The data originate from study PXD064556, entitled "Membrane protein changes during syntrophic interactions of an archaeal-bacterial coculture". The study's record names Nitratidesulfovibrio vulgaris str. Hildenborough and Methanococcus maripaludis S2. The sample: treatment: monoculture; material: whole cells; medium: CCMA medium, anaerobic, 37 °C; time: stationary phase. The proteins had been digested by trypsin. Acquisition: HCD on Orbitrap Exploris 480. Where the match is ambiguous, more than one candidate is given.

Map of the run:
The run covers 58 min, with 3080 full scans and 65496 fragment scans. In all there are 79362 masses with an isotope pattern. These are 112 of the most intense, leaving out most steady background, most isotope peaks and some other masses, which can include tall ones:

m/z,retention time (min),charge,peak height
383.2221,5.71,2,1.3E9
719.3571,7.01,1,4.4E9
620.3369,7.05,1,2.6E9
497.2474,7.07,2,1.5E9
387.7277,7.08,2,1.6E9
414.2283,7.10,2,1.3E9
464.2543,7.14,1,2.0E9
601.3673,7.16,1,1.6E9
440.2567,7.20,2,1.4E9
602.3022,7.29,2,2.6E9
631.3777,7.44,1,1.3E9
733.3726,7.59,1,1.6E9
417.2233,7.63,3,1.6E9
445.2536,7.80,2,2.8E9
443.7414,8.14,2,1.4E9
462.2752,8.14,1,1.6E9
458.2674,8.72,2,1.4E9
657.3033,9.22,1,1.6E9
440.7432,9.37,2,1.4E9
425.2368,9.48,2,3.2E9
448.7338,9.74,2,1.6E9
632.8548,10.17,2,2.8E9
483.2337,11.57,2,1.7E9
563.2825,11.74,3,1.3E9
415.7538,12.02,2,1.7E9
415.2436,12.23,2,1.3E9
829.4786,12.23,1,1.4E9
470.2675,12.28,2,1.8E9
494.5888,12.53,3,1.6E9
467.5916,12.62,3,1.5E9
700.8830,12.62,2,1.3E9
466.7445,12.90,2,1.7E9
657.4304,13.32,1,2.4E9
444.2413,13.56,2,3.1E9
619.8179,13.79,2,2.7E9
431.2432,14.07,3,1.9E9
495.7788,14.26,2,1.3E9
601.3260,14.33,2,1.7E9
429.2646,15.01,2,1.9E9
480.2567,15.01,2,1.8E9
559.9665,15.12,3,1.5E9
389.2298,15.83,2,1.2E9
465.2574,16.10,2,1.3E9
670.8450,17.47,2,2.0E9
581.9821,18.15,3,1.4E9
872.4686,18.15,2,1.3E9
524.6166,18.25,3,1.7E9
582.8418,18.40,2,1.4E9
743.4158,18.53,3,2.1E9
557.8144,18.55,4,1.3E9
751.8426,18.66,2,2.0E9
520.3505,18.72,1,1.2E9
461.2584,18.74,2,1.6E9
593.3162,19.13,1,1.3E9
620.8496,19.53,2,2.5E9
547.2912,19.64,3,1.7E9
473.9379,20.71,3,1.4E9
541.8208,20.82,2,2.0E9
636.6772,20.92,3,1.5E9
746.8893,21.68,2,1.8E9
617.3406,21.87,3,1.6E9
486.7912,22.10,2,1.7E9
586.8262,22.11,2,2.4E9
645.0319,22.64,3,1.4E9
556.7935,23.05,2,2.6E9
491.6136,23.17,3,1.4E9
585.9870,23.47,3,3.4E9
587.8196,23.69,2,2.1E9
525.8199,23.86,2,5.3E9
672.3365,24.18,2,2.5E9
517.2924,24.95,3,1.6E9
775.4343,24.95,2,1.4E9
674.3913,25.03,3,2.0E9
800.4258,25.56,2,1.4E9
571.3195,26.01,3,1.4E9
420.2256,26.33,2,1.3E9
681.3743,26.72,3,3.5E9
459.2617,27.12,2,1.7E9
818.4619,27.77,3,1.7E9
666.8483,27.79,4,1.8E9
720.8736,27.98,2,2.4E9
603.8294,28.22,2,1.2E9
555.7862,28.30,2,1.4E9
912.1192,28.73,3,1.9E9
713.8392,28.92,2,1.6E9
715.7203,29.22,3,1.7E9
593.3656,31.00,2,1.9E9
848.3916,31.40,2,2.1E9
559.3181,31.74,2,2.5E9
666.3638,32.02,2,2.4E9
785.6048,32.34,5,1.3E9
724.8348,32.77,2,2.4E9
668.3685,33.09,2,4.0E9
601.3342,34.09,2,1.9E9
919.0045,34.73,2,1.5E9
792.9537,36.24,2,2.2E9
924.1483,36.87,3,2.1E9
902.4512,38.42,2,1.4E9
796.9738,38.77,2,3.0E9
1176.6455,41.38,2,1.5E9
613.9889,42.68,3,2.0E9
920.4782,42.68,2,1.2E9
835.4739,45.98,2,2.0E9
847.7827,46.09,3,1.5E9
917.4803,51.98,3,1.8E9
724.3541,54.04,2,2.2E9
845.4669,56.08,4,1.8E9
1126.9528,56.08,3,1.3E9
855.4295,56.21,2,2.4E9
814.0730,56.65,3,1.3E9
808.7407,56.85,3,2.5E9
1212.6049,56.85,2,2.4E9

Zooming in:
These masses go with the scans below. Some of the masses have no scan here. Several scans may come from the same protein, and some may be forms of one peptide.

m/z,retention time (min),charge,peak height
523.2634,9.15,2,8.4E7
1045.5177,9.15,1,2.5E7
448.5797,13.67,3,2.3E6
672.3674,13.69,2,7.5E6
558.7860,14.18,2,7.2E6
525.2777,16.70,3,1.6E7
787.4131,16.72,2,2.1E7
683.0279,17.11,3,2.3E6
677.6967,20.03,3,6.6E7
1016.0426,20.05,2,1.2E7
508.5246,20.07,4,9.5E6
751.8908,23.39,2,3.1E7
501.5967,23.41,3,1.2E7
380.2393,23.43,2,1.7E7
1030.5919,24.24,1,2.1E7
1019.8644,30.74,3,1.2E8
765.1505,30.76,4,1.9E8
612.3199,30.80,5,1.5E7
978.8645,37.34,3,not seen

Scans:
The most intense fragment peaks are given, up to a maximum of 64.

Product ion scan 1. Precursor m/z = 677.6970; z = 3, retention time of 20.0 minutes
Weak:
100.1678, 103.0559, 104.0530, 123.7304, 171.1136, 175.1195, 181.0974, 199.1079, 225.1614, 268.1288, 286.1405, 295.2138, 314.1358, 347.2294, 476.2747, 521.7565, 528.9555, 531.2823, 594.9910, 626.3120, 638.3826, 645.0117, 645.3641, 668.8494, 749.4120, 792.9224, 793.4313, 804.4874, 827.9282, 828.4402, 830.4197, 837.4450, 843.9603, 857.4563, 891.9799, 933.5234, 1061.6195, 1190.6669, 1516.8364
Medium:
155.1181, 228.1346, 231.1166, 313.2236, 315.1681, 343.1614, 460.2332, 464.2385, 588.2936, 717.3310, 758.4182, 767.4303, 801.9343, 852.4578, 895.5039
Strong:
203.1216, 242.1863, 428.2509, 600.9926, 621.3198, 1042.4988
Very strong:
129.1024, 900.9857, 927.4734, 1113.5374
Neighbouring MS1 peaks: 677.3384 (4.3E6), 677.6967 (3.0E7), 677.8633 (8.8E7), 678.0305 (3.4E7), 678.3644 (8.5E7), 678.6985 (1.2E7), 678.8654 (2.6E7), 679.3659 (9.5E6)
Top hit: VMPTSPEVEKESLKESLK (very strong)
From: Elongation factor 1-beta (ef1b, Q6LXF0)
Identified fragments: 104.0530 is Imm-M, 129.1024 is y1-H2O+, 203.1216 is a2+, 231.1166 is b2+, 268.1288 is PTS-H2O internal, 286.1405 is PTS internal, 314.1358 is SPE internal, 347.2294 is y3+, 476.2747 is y4+, 600.9926 is y16+++, 645.3641 is y11++, 749.4120 is y13-H2O++, 758.4182 is y13++, 792.9224 is y14-H2O++, 793.4313 is y14-H2O++ 13C, 801.9343 is y14++, 804.4874 is y7+, 852.4578 is y15++, 891.9799 is y16-H2O++, 900.9857 is y16++, 933.5234 is y8+, 1061.6195 is y9+, 1190.6669 is y10+
Probably co-isolated: LKADPLEGAPMGR/2 at m/z 677.86, with 175.1195 is y1+, 242.1863 is b2+, 313.2236 is b3+, 428.2509 is b4+, 460.2332 is y4+, 588.2936 is y6+, 717.3310 is y7+, 767.4303 is b7+, 830.4197 is y8+, 927.4734 is y9+, 1042.4988 is y10+, 1113.5374 is y11+

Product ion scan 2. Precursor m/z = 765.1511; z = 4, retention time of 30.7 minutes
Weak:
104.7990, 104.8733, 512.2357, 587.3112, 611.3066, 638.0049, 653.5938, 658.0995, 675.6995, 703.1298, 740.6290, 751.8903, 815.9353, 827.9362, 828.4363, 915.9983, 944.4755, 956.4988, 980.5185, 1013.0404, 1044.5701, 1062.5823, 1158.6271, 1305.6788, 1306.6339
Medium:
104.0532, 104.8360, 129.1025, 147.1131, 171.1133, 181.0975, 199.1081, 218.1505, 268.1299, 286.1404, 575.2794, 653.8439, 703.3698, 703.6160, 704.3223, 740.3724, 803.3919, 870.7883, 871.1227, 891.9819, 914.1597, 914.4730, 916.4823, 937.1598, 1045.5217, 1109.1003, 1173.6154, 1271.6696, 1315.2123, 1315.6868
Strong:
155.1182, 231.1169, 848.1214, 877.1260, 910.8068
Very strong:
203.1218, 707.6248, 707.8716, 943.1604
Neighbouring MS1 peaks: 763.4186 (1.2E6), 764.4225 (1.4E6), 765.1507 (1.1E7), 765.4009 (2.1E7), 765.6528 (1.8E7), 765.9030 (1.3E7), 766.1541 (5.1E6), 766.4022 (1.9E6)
Against scan 1, the neutral mass is about 1026.51 Da heavier. The peaks in common include scan 1's b2+. Moved by the same mass, divided by the ion's charge: that scan's y11++ to 1158.6271 (y20++ here), y13++ to 1271.6696 (y22++ here), y16+++ to 943.1604 (y25+++ here).
Top hit: VMPTSPEVEKESLKESLKELVEQNDAK (very strong)
From: Elongation factor 1-beta (ef1b, Q6LXF0)
Identified fragments: 104.0532 is Imm-M, 129.1025 is y1-H2O+, 147.1131 is y1+, 171.1133 is PT-CO internal, 181.0975 is PT-H2O internal, 199.1081 is PT internal, 203.1218 is a2+, 218.1505 is y2+, 231.1169 is b2+, 268.1299 is PTS-H2O internal, 286.1404 is PTS internal, 512.2357 is PTSPE internal, 575.2794 is y5+, 587.3112 is y10++, 611.3066 is PTSPEV internal, 704.3223 is y6+, 707.6248 is y25++++, 707.8716 is y25++++ 13C, 751.8903 is y13++, 803.3919 is y7+, 815.9353 is y14++, 828.4363 is b22+++, 848.1214 is y22+++, 871.1227 is b23+++, 877.1260 is y23+++, 910.8068 is y24+++, 915.9983 is y16++, 916.4823 is y8+, 943.1604 is y25+++, 980.5185 is y17++, 1044.5701 is y18++, 1045.5217 is y9+, 1158.6271 is y20++, 1173.6154 is y10+, 1271.6696 is y22++

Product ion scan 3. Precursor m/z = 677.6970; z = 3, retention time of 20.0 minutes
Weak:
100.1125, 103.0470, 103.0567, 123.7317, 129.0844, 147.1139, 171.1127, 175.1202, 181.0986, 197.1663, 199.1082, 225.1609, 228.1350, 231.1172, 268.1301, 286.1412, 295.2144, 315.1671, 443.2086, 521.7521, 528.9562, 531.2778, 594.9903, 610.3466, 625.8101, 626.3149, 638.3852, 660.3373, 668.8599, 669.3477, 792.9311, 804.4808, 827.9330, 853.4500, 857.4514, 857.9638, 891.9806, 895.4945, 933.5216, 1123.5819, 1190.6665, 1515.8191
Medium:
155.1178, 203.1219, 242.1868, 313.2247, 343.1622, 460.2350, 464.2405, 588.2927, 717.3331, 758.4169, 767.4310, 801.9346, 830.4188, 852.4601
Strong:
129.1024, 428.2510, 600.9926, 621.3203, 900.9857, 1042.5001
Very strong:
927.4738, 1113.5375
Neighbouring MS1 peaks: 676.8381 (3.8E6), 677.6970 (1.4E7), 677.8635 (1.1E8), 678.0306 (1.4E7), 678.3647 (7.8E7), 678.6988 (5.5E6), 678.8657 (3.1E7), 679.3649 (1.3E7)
Same precursor as scan 1 and at about the same time. Recurring here: scan 1's y7+, y8+, y10+, y13++, y14++, y15++, y16++ and y16+++.
Top hit: VMPTSPEVEKESLKESLK (strong)
From: Elongation factor 1-beta (ef1b, Q6LXF0)
Identified fragments: 129.1024 is y1-H2O+, 147.1139 is y1+, 203.1219 is a2+, 231.1172 is b2+, 600.9926 is y16+++, 758.4169 is y13++, 792.9311 is y14-H2O++, 801.9346 is y14++, 804.4808 is y7+, 852.4601 is y15++, 891.9806 is y16-H2O++, 900.9857 is y16++, 933.5216 is y8+, 1190.6665 is y10+, 1515.8191 is y13+
Probably co-isolated: LKADPLEGAPMGR/2 at m/z 677.86, with 175.1202 is y1+, 242.1868 is b2+, 313.2247 is b3+, 428.2510 is b4+, 460.2350 is y4+, 588.2927 is y6+, 638.3852 is b6+, 717.3331 is y7+, 767.4310 is b7+, 830.4188 is y8+, 895.4945 is b9+, 927.4738 is y9+, 1042.5001 is y10+, 1113.5375 is y11+, 1123.5819 is b11+

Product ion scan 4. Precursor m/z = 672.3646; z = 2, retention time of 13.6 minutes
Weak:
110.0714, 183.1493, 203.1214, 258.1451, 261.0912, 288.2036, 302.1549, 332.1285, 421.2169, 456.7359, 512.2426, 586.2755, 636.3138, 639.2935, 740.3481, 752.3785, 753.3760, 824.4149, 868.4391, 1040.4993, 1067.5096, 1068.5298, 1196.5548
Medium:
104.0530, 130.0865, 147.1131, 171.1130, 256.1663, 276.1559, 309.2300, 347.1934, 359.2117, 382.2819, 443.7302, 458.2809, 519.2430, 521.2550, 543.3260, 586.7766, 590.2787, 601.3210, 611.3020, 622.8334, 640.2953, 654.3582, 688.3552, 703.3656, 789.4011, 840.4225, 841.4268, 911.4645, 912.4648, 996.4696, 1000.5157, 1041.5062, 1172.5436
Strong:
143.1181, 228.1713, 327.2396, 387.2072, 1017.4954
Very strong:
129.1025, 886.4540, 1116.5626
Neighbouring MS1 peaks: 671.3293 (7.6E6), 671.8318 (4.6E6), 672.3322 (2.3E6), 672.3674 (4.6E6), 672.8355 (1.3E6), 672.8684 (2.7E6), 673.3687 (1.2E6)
Top hit: VKVMPTSPEVEK (very strong)
From: Elongation factor 1-beta (ef1b, Q6LXF0)
Identified fragments: 104.0530 is Imm-M, 129.1025 is y1-H2O+, 130.0865 is y1-NH3+, 147.1131 is y1+, 228.1713 is b2+, 258.1451 is y2-H2O+, 276.1559 is y2+, 309.2300 is b3-H2O+, 327.2396 is b3+, 359.2117 is KVM internal, 443.7302 is y8++, 458.2809 is b4+, 601.3210 is y5+, 611.3020 is PTSPEV internal, 622.8334 is y11++, 688.3552 is y6+, 789.4011 is y7+, 868.4391 is y8-H2O+, 886.4540 is y8+, 1017.4954 is y9+, 1116.5626 is y10+
Probably co-isolated: AVMEAHLAGDAEK/2 at m/z 671.33, with 171.1130 is b2+, 302.1549 is b3+, 347.1934 is y3+, 519.2430 is y5+, 590.2787 is y6+, 639.2935 is b6+, 703.3656 is y7+, 752.3785 is b7+, 840.4225 is y8+, 911.4645 is y9+, 1040.4993 is y10+

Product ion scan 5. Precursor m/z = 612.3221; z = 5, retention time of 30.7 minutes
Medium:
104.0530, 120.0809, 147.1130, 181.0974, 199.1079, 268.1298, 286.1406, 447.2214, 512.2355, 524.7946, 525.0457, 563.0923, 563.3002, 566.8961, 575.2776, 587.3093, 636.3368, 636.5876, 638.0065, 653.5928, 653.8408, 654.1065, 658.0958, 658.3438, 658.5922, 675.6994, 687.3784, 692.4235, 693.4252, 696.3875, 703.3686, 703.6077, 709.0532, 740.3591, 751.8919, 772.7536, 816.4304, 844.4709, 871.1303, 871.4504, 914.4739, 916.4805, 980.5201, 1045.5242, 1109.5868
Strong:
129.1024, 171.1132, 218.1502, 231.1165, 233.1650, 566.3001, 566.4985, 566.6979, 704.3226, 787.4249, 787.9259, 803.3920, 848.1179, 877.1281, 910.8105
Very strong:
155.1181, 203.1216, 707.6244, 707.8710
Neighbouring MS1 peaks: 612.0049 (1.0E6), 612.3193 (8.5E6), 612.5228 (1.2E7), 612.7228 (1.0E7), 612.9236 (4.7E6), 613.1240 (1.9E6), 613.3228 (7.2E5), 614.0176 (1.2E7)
The same neutral mass as scan 2, at another charge and at about the same time. The peaks in common include that scan's y8+, y9+, y10++, y13++, y17++, y22+++, y23+++ and y24+++.
Top hit: VMPTSPEVEKESLKESLKELVEQNDAK (very strong)
From: Elongation factor 1-beta (ef1b, Q6LXF0)
Identified fragments: 104.0530 is Imm-M, 129.1024 is y1-H2O+, 147.1130 is y1+, 203.1216 is a2+, 218.1502 is y2+, 231.1165 is b2+, 268.1298 is PTS-H2O internal, 286.1406 is PTS internal, 447.2214 is y4+, 512.2355 is PTSPE internal, 566.3001 is y25^5, 566.4985 is y25^5 13C, 566.6979 is y25^5 13C2, 566.8961 is y25^5 13C3, 575.2776 is y5+, 587.3093 is y10++, 687.3784 is y12++, 704.3226 is y6+, 751.8919 is y13++, 772.7536 is y20+++, 803.3920 is y7+, 848.1179 is y22+++, 871.1303 is b23+++, 877.1281 is y23+++, 910.8105 is y24+++, 916.4805 is y8+, 980.5201 is y17++, 1045.5242 is y9+

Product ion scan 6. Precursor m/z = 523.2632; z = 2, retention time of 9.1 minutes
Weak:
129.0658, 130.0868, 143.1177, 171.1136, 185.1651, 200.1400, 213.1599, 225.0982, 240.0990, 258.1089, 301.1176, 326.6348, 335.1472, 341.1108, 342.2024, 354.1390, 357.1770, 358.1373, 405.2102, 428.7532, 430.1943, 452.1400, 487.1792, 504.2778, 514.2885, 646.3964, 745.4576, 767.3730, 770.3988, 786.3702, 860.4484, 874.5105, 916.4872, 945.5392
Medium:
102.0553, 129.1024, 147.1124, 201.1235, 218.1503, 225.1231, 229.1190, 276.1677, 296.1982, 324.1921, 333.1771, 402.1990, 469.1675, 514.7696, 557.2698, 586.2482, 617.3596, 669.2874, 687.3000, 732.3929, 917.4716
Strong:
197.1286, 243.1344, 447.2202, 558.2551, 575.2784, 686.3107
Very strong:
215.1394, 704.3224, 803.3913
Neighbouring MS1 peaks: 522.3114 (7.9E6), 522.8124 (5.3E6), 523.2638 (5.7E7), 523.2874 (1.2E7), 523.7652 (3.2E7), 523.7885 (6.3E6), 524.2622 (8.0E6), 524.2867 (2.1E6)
Relative to scan 5, the neutral mass is about 2012.06 Da lighter. Recurring here: that scan's y1+, y2+, y4+, y5+, y6+ and y7+.
Top hit: ELVEQNDAK (very strong)
From: Elongation factor 1-beta (ef1b, Q6LXF0)
Identified fragments: 102.0553 is a1+, 129.1024 is y1-H2O+, 130.0868 is y1-NH3+, 147.1124 is y1+, 185.1651 is LV-CO internal, 200.1400 is y2-H2O+, 201.1235 is y2-NH3+, 213.1599 is LV internal, 215.1394 is a2+, 218.1503 is y2+, 225.1231 is b2-H2O+, 229.1190 is VE internal, 240.0990 is EQ-H2O internal, 243.1344 is b2+, 258.1089 is EQ internal, 324.1921 is b3-H2O+, 333.1771 is y3+, 342.2024 is b3+, 357.1770 is VEQ internal, 358.1373 is QND internal, 402.1990 is y7++, 430.1943 is y4-NH3+, 447.2202 is y4+, 487.1792 is EQND internal, 557.2698 is y5-H2O+, 558.2551 is y5-NH3+, 575.2784 is y5+, 686.3107 is y6-H2O+, 687.3000 is y6-NH3+, 704.3224 is y6+, 786.3702 is y7-NH3+, 803.3913 is y7+

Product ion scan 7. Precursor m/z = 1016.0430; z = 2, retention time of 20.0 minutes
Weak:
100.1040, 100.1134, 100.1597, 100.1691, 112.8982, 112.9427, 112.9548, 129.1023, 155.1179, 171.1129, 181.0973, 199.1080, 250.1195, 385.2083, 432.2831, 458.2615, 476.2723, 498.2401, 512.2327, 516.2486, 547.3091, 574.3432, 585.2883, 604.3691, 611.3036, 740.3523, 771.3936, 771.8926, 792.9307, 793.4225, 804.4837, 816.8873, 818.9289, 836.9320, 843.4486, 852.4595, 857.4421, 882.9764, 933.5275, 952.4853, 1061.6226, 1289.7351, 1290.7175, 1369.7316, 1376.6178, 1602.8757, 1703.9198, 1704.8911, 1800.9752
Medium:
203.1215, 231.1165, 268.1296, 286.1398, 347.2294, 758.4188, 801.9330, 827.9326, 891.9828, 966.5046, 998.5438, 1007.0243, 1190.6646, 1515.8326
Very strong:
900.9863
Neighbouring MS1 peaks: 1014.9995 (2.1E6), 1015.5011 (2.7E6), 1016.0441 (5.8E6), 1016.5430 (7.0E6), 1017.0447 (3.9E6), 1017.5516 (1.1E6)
Same neutral mass as scan 1, in a different charge state and at about the same time. Recurring here: scan 1's y7+, y8+, y9+, y10+, y13++, y14++, y15++ and y16++.
Top hit: VMPTSPEVEKESLKESLK (very strong)
From: Elongation factor 1-beta (ef1b, Q6LXF0)
Identified fragments: 129.1023 is y1-H2O+, 171.1129 is PT-CO internal, 181.0973 is PT-H2O internal, 199.1080 is PT internal, 203.1215 is a2+, 231.1165 is b2+, 268.1296 is PTS-H2O internal, 286.1398 is PTS internal, 347.2294 is y3+, 458.2615 is y4-H2O+, 476.2723 is y4+, 498.2401 is b5-H2O+, 512.2327 is PTSPE internal, 516.2486 is b5+, 604.3691 is y5+, 611.3036 is PTSPEV internal, 758.4188 is y13++, 792.9307 is y14-H2O++, 793.4225 is y14-NH3++, 801.9330 is y14++, 804.4837 is y7+, 843.4486 is y15-H2O++, 852.4595 is y15++, 891.9828 is y16-H2O++, 900.9863 is y16++, 933.5275 is y8+, 966.5046 is y17++, 1061.6226 is y9+, 1190.6646 is y10+, 1289.7351 is y11+, 1515.8326 is y13+, 1602.8757 is y14+, 1703.9198 is y15+, 1800.9752 is y16+

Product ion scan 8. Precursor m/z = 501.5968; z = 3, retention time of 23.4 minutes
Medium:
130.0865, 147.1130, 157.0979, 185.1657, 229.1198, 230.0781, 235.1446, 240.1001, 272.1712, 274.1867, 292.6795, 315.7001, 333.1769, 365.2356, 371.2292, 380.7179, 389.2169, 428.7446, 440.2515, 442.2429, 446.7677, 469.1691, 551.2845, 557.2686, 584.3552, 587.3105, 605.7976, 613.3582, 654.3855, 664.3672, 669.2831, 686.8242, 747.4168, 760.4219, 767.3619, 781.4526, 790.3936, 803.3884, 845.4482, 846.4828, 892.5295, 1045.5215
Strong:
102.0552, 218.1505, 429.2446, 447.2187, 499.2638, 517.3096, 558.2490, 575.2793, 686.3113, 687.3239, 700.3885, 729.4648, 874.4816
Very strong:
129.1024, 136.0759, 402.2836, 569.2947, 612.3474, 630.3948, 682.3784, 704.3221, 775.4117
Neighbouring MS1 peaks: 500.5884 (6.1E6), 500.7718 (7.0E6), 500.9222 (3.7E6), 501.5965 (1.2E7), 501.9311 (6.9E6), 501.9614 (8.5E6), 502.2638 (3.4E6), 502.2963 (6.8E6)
Against scan 6, this peptide measures about 457.26 Da heavier. Shared peaks include that scan's y1+, y2+, y3+, y4+, y5+, y6+ and y7+. Shifted by that mass: scan 6's b2+ to 700.3885 (b6+ here).
Top hit: ESLKELVEQNDAK (very strong)
From: Elongation factor 1-beta (ef1b, Q6LXF0)
Identified fragments: 102.0552 is a1+, 129.1024 is y1-H2O+, 130.0865 is y1-NH3+, 147.1130 is y1+, 218.1505 is y2+, 333.1769 is y3+, 371.2292 is LKE internal, 440.2515 is b4-H2O+, 447.2187 is y4+, 557.2686 is y5-H2O+, 558.2490 is y5-NH3+, 569.2947 is b5-H2O+, 575.2793 is y5+, 587.3105 is b5+, 682.3784 is b6-H2O+, 686.3113 is y6-H2O+, 700.3885 is b6+, 704.3221 is y6+, 781.4526 is b7-H2O+, 803.3884 is y7+, 1045.5215 is y9+
Probably co-isolated: VRADGLYVLDVRK/3 at m/z 501.96, with 402.2836 is y3+, 442.2429 is b4+, 499.2638 is b5+, 517.3096 is y4+, 612.3474 is b6+, 630.3948 is y5+, 729.4648 is y6+, 775.4117 is b7+, 874.4816 is b8+, 892.5295 is y7+

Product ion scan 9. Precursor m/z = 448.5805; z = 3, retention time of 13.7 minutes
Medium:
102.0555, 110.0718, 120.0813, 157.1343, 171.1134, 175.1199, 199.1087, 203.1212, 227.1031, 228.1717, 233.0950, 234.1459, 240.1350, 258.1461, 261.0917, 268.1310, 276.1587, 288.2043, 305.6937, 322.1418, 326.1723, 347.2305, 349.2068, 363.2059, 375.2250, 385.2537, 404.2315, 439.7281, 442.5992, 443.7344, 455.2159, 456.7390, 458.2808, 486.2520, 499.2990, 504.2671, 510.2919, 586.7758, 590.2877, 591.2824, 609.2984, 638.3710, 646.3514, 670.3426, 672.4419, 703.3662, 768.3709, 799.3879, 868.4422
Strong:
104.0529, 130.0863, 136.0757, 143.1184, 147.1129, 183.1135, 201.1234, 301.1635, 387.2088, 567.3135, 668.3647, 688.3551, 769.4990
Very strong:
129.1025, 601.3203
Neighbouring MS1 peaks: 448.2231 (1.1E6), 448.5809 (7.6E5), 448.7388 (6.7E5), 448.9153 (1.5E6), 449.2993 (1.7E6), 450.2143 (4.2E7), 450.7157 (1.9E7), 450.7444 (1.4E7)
The same neutral mass as scan 4, in a different charge state and at about the same time. The peaks in common include that scan's b2+, b4+, y1+, y2+, y5+, y6+ and y8++.
Top hit: VKVMPTSPEVEK (very strong)
From: Elongation factor 1-beta (ef1b, Q6LXF0)
Identified fragments: 102.0555 is Imm-E, 104.0529 is Imm-M, 129.1025 is y1-H2O+, 130.0863 is y1-NH3+, 147.1129 is y1+, 228.1717 is b2+, 258.1461 is y2-H2O+, 276.1587 is y2+, 301.1635 is y5++, 326.1723 is PEV internal, 363.2059 is b7-H2O++, 375.2250 is y3+, 443.7344 is y8++, 455.2159 is PEVE internal, 458.2808 is b4+, 486.2520 is y4-H2O+, 504.2671 is y4+, 601.3203 is y5+, 638.3710 is b6-H2O+, 670.3426 is y6-H2O+, 688.3551 is y6+, 868.4422 is y8-H2O+
Probably co-isolated: EVTGYISK/2 at m/z 448.74, with 234.1459 is y2+, 347.2305 is y3+, 510.2919 is y4+, 567.3135 is y5+, 668.3647 is y6+

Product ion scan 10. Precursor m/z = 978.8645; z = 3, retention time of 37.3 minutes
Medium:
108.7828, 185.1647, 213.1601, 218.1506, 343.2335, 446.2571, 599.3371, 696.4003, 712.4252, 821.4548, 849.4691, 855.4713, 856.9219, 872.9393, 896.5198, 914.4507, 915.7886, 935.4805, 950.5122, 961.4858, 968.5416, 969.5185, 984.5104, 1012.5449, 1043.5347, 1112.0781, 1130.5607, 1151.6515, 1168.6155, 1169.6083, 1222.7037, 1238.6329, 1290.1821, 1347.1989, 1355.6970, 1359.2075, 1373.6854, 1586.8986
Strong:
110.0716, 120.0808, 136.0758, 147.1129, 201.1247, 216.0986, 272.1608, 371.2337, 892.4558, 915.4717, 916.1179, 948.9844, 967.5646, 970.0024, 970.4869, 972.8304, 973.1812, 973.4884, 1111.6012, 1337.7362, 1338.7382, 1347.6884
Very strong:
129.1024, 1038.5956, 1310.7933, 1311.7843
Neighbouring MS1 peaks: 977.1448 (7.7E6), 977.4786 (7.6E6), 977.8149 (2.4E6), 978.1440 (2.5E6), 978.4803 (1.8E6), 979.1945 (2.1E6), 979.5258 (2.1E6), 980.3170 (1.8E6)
Top hit: IKDEIIHYVEDNKDAIAASIHILDAK (very strong)
From: Probable GTP-binding protein EngB (engB, Q6LXQ9)
Identified fragments: 110.0716 is Imm-H, 129.1024 is y1-H2O+, 136.0758 is Imm-Y, 147.1129 is y1+, 201.1247 is y2-NH3+, 218.1506 is y2+, 272.1608 is ASI internal, 446.2571 is y4+, 599.3371 is b5+, 696.4003 is y6+, 712.4252 is b6+, 849.4691 is b7+, 856.9219 is b14++, 892.4558 is b15++, 896.5198 is y8+, 948.9844 is b16++, 950.5122 is y9-NH3+, 967.5646 is y9+, 973.1812 is parent-NH3+++, 984.5104 is b17++, 1012.5449 is b8+, 1038.5956 is y10+, 1043.5347 is y19++, 1111.6012 is b9+, 1112.0781 is y20++, 1168.6155 is y21++, 1222.7037 is y12+, 1337.7362 is y13+, 1338.7382 is y13+ 13C, 1347.1989 is y24++, 1355.6970 is b11+, 1359.2075 is b24++

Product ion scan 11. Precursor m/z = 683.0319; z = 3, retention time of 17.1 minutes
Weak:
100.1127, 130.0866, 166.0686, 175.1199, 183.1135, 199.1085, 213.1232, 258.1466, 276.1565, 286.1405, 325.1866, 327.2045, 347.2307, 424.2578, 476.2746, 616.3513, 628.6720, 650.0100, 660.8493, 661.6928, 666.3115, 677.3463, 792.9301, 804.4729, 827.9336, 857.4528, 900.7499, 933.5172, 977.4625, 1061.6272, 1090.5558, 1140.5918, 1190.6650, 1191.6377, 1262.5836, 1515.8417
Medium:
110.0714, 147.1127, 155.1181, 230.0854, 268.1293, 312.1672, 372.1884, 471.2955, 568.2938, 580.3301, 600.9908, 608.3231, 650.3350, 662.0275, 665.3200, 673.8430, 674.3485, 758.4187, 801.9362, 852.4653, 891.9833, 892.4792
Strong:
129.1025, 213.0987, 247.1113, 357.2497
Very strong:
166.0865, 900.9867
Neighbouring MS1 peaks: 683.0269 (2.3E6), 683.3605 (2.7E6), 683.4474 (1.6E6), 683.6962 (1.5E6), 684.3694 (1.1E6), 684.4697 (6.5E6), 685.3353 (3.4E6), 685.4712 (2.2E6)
Relative to scan 7, the neutral mass is about 16.00 Da heavier. The peaks in common include that scan's y8+, y9+, y10+, y13+, y13++, y14++, y15++ and y16++. Moved by the same mass: that scan's b2+ to 247.1113.
Top hit: VM(ox)PTSPEVEKESLKESLK (very strong)
From: Elongation factor 1-beta (ef1b, Q6LXF0)
Identified fragments: 129.1025 is y1-H2O+, 130.0866 is y1-NH3+, 147.1127 is y1+, 183.1135 is b2-CH4SO+, 247.1113 is b2+, 268.1293 is PTS-H2O internal, 286.1405 is PTS internal, 347.2307 is y3+, 476.2746 is y4+, 600.9908 is y16+++, 650.0100 is y17+++, 661.6928 is parent-CH4SO+++, 662.0275 is parent-CH4SO+++ 13C, 677.3463 is parent-NH3+++, 758.4187 is y13++, 792.9301 is y14-H2O++, 801.9362 is y14++, 804.4729 is y7+, 852.4653 is y15++, 891.9833 is y16-H2O++, 892.4792 is y16-NH3++, 900.9867 is y16++, 933.5172 is y8+, 1061.6272 is y9+, 1190.6650 is y10+, 1515.8417 is y13+

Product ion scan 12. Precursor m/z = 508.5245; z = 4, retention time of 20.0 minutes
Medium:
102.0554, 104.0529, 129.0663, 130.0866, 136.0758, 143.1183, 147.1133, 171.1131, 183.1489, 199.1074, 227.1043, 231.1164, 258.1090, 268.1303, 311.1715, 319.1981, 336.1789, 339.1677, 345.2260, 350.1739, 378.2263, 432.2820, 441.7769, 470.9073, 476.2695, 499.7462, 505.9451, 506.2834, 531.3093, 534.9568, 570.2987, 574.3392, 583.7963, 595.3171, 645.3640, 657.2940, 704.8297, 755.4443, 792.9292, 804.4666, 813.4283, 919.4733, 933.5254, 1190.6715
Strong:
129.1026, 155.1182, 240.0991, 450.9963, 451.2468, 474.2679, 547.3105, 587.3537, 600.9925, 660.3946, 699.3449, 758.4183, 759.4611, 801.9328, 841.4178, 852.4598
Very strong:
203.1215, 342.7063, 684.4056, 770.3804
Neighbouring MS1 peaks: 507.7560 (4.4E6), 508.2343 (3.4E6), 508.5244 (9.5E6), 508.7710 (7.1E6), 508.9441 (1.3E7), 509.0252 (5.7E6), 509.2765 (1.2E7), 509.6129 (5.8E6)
Same neutral mass as scan 1, in a different charge state and at about the same time. Shared peaks include that scan's y4+, y8+, y10+, y11++, y13++, y14++, y15++ and y16+++.
Top hit: VMPTSPEVEKESLKESLK (very strong)
From: Elongation factor 1-beta (ef1b, Q6LXF0)
Identified fragments: 102.0554 is Imm-E, 104.0529 is Imm-M, 129.1026 is y1-H2O+, 130.0866 is y1-NH3+, 147.1133 is y1+, 203.1215 is a2+, 231.1164 is b2+, 450.9963 is y16++++, 451.2468 is y16++++ 13C, 476.2695 is y4+, 505.9451 is y13+++, 506.2834 is y13+++ 13C, 531.3093 is y9++, 534.9568 is y14+++, 600.9925 is y16+++, 645.3640 is y11++, 758.4183 is y13++, 792.9292 is y14-H2O++, 801.9328 is y14++, 804.4666 is y7+, 841.4178 is b8+, 852.4598 is y15++, 933.5254 is y8+, 1190.6715 is y10+

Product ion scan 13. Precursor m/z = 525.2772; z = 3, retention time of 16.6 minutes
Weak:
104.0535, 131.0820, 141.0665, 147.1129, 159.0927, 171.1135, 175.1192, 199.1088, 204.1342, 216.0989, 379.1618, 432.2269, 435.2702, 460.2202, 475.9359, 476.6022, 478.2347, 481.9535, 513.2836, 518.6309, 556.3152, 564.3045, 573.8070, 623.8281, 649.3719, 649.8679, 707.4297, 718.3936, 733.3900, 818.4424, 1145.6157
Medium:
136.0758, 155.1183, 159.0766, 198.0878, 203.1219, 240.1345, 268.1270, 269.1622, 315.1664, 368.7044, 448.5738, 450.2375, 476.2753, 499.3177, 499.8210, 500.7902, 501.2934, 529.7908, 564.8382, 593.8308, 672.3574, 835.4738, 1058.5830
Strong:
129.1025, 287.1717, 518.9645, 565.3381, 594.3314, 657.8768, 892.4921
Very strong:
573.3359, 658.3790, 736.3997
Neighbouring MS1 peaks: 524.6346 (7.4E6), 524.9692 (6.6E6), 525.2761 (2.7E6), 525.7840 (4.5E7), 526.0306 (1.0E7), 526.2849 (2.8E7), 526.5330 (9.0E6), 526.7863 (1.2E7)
Relative to scan 12, this peptide measures about 457.26 Da lighter. Shared peaks include that scan's y1+ and y4+. Moved by the same mass, divided by the ion's charge: scan 12's y13++ to 529.7908 (y9++ here), y15++ to 623.8281 (y11++ here), y16+++ to 448.5738 (y12+++ here).
Top hit: VMPTSPEVEKESLK (strong)
From: Elongation factor 1-beta (ef1b, Q6LXF0)
Identified fragments: 104.0535 is Imm-M, 129.1025 is y1-H2O+, 147.1129 is y1+, 203.1219 is a2+, 448.5738 is y12+++, 476.2753 is y4+, 529.7908 is y9++, 564.3045 is y10-H2O++, 623.8281 is y11++, 672.3574 is y12++, 1058.5830 is y9+, 1145.6157 is y10+
Probably co-isolated: GTGVYPSTIR/2 at m/z 525.78, with 159.0766 is b2+, 175.1192 is y1+, 216.0989 is b3+, 315.1664 is b4+, 573.3359 is y5+, 736.3997 is y6+, 835.4738 is y7+, 892.4921 is y8+

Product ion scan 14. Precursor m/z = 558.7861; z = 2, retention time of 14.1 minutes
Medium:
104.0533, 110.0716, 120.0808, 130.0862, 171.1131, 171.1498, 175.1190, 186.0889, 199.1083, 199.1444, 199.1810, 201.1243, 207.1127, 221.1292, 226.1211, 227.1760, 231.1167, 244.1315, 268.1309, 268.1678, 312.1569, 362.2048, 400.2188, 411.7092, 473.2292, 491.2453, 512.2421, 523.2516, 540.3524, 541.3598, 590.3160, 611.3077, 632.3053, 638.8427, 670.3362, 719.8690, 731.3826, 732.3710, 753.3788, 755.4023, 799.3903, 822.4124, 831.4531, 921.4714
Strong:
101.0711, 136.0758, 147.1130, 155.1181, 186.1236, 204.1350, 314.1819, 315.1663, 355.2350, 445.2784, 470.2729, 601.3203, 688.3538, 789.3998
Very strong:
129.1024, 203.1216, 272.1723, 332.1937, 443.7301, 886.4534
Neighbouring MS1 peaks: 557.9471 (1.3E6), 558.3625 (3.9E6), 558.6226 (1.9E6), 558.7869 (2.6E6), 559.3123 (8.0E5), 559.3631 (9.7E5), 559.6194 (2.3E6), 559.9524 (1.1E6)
Relative to scan 4, this peptide measures about 227.16 Da lighter. Shared peaks include that scan's y1+, y5+, y6+, y7+, y8+ and y8++. Shifted by that mass: that scan's b4+ to 231.1167 (b2+ here).
Top hit: VMPTSPEVEK (very strong)
From: Elongation factor 1-beta (ef1b, Q6LXF0)
Identified fragments: 104.0533 is Imm-M, 129.1024 is y1-H2O+, 130.0862 is y1-NH3+, 147.1130 is y1+, 203.1216 is a2+, 231.1167 is b2+, 443.7301 is y8++, 601.3203 is y5+, 611.3077 is PTSPEV internal, 670.3362 is y6-H2O+, 688.3538 is y6+, 789.3998 is y7+, 886.4534 is y8+
Probably co-isolated: KADHAIGEVYVETNK/3 at m/z 558.62, with 315.1663 is b3+, 362.2048 is y3+, 491.2453 is y4+, 590.3160 is y5+, 753.3788 is y6+, 822.4124 is b8+

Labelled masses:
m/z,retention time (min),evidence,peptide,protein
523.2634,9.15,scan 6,ELVEQNDAK,ef1b
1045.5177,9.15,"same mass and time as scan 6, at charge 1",ELVEQNDAK,ef1b
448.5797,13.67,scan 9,VKVMPTSPEVEK,ef1b
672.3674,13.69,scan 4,VKVMPTSPEVEK,ef1b
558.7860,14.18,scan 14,VMPTSPEVEK,ef1b
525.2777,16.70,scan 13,VMPTSPEVEKESLK,ef1b
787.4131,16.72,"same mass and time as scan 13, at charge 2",VMPTSPEVEKESLK,ef1b
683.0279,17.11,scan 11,VM(ox)PTSPEVEKESLKESLK,ef1b
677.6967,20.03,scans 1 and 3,VMPTSPEVEKESLKESLK,ef1b
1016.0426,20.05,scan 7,VMPTSPEVEKESLKESLK,ef1b
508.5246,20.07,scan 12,VMPTSPEVEKESLKESLK,ef1b
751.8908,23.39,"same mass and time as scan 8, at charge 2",ESLKELVEQNDAK,ef1b
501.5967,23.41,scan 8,ESLKELVEQNDAK,ef1b
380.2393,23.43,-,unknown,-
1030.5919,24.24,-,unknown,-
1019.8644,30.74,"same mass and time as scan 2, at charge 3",VMPTSPEVEKESLKESLKELVEQNDAK,ef1b
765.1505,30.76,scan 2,VMPTSPEVEKESLKESLKELVEQNDAK,ef1b
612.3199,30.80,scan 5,VMPTSPEVEKESLKESLKELVEQNDAK,ef1b
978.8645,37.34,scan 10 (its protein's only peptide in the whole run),IKDEIIHYVEDNKDAIAASIHILDAK,engB (rests on one peptide)

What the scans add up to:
- Scans 1, 2, 3, 4, 5, 6, 7, 8, 9, 11, 12, 13 and 14: 7 peptides of Elongation factor 1-beta (ef1b, Q6LXF0). These scans cover residues 8-36 of its 89 residues.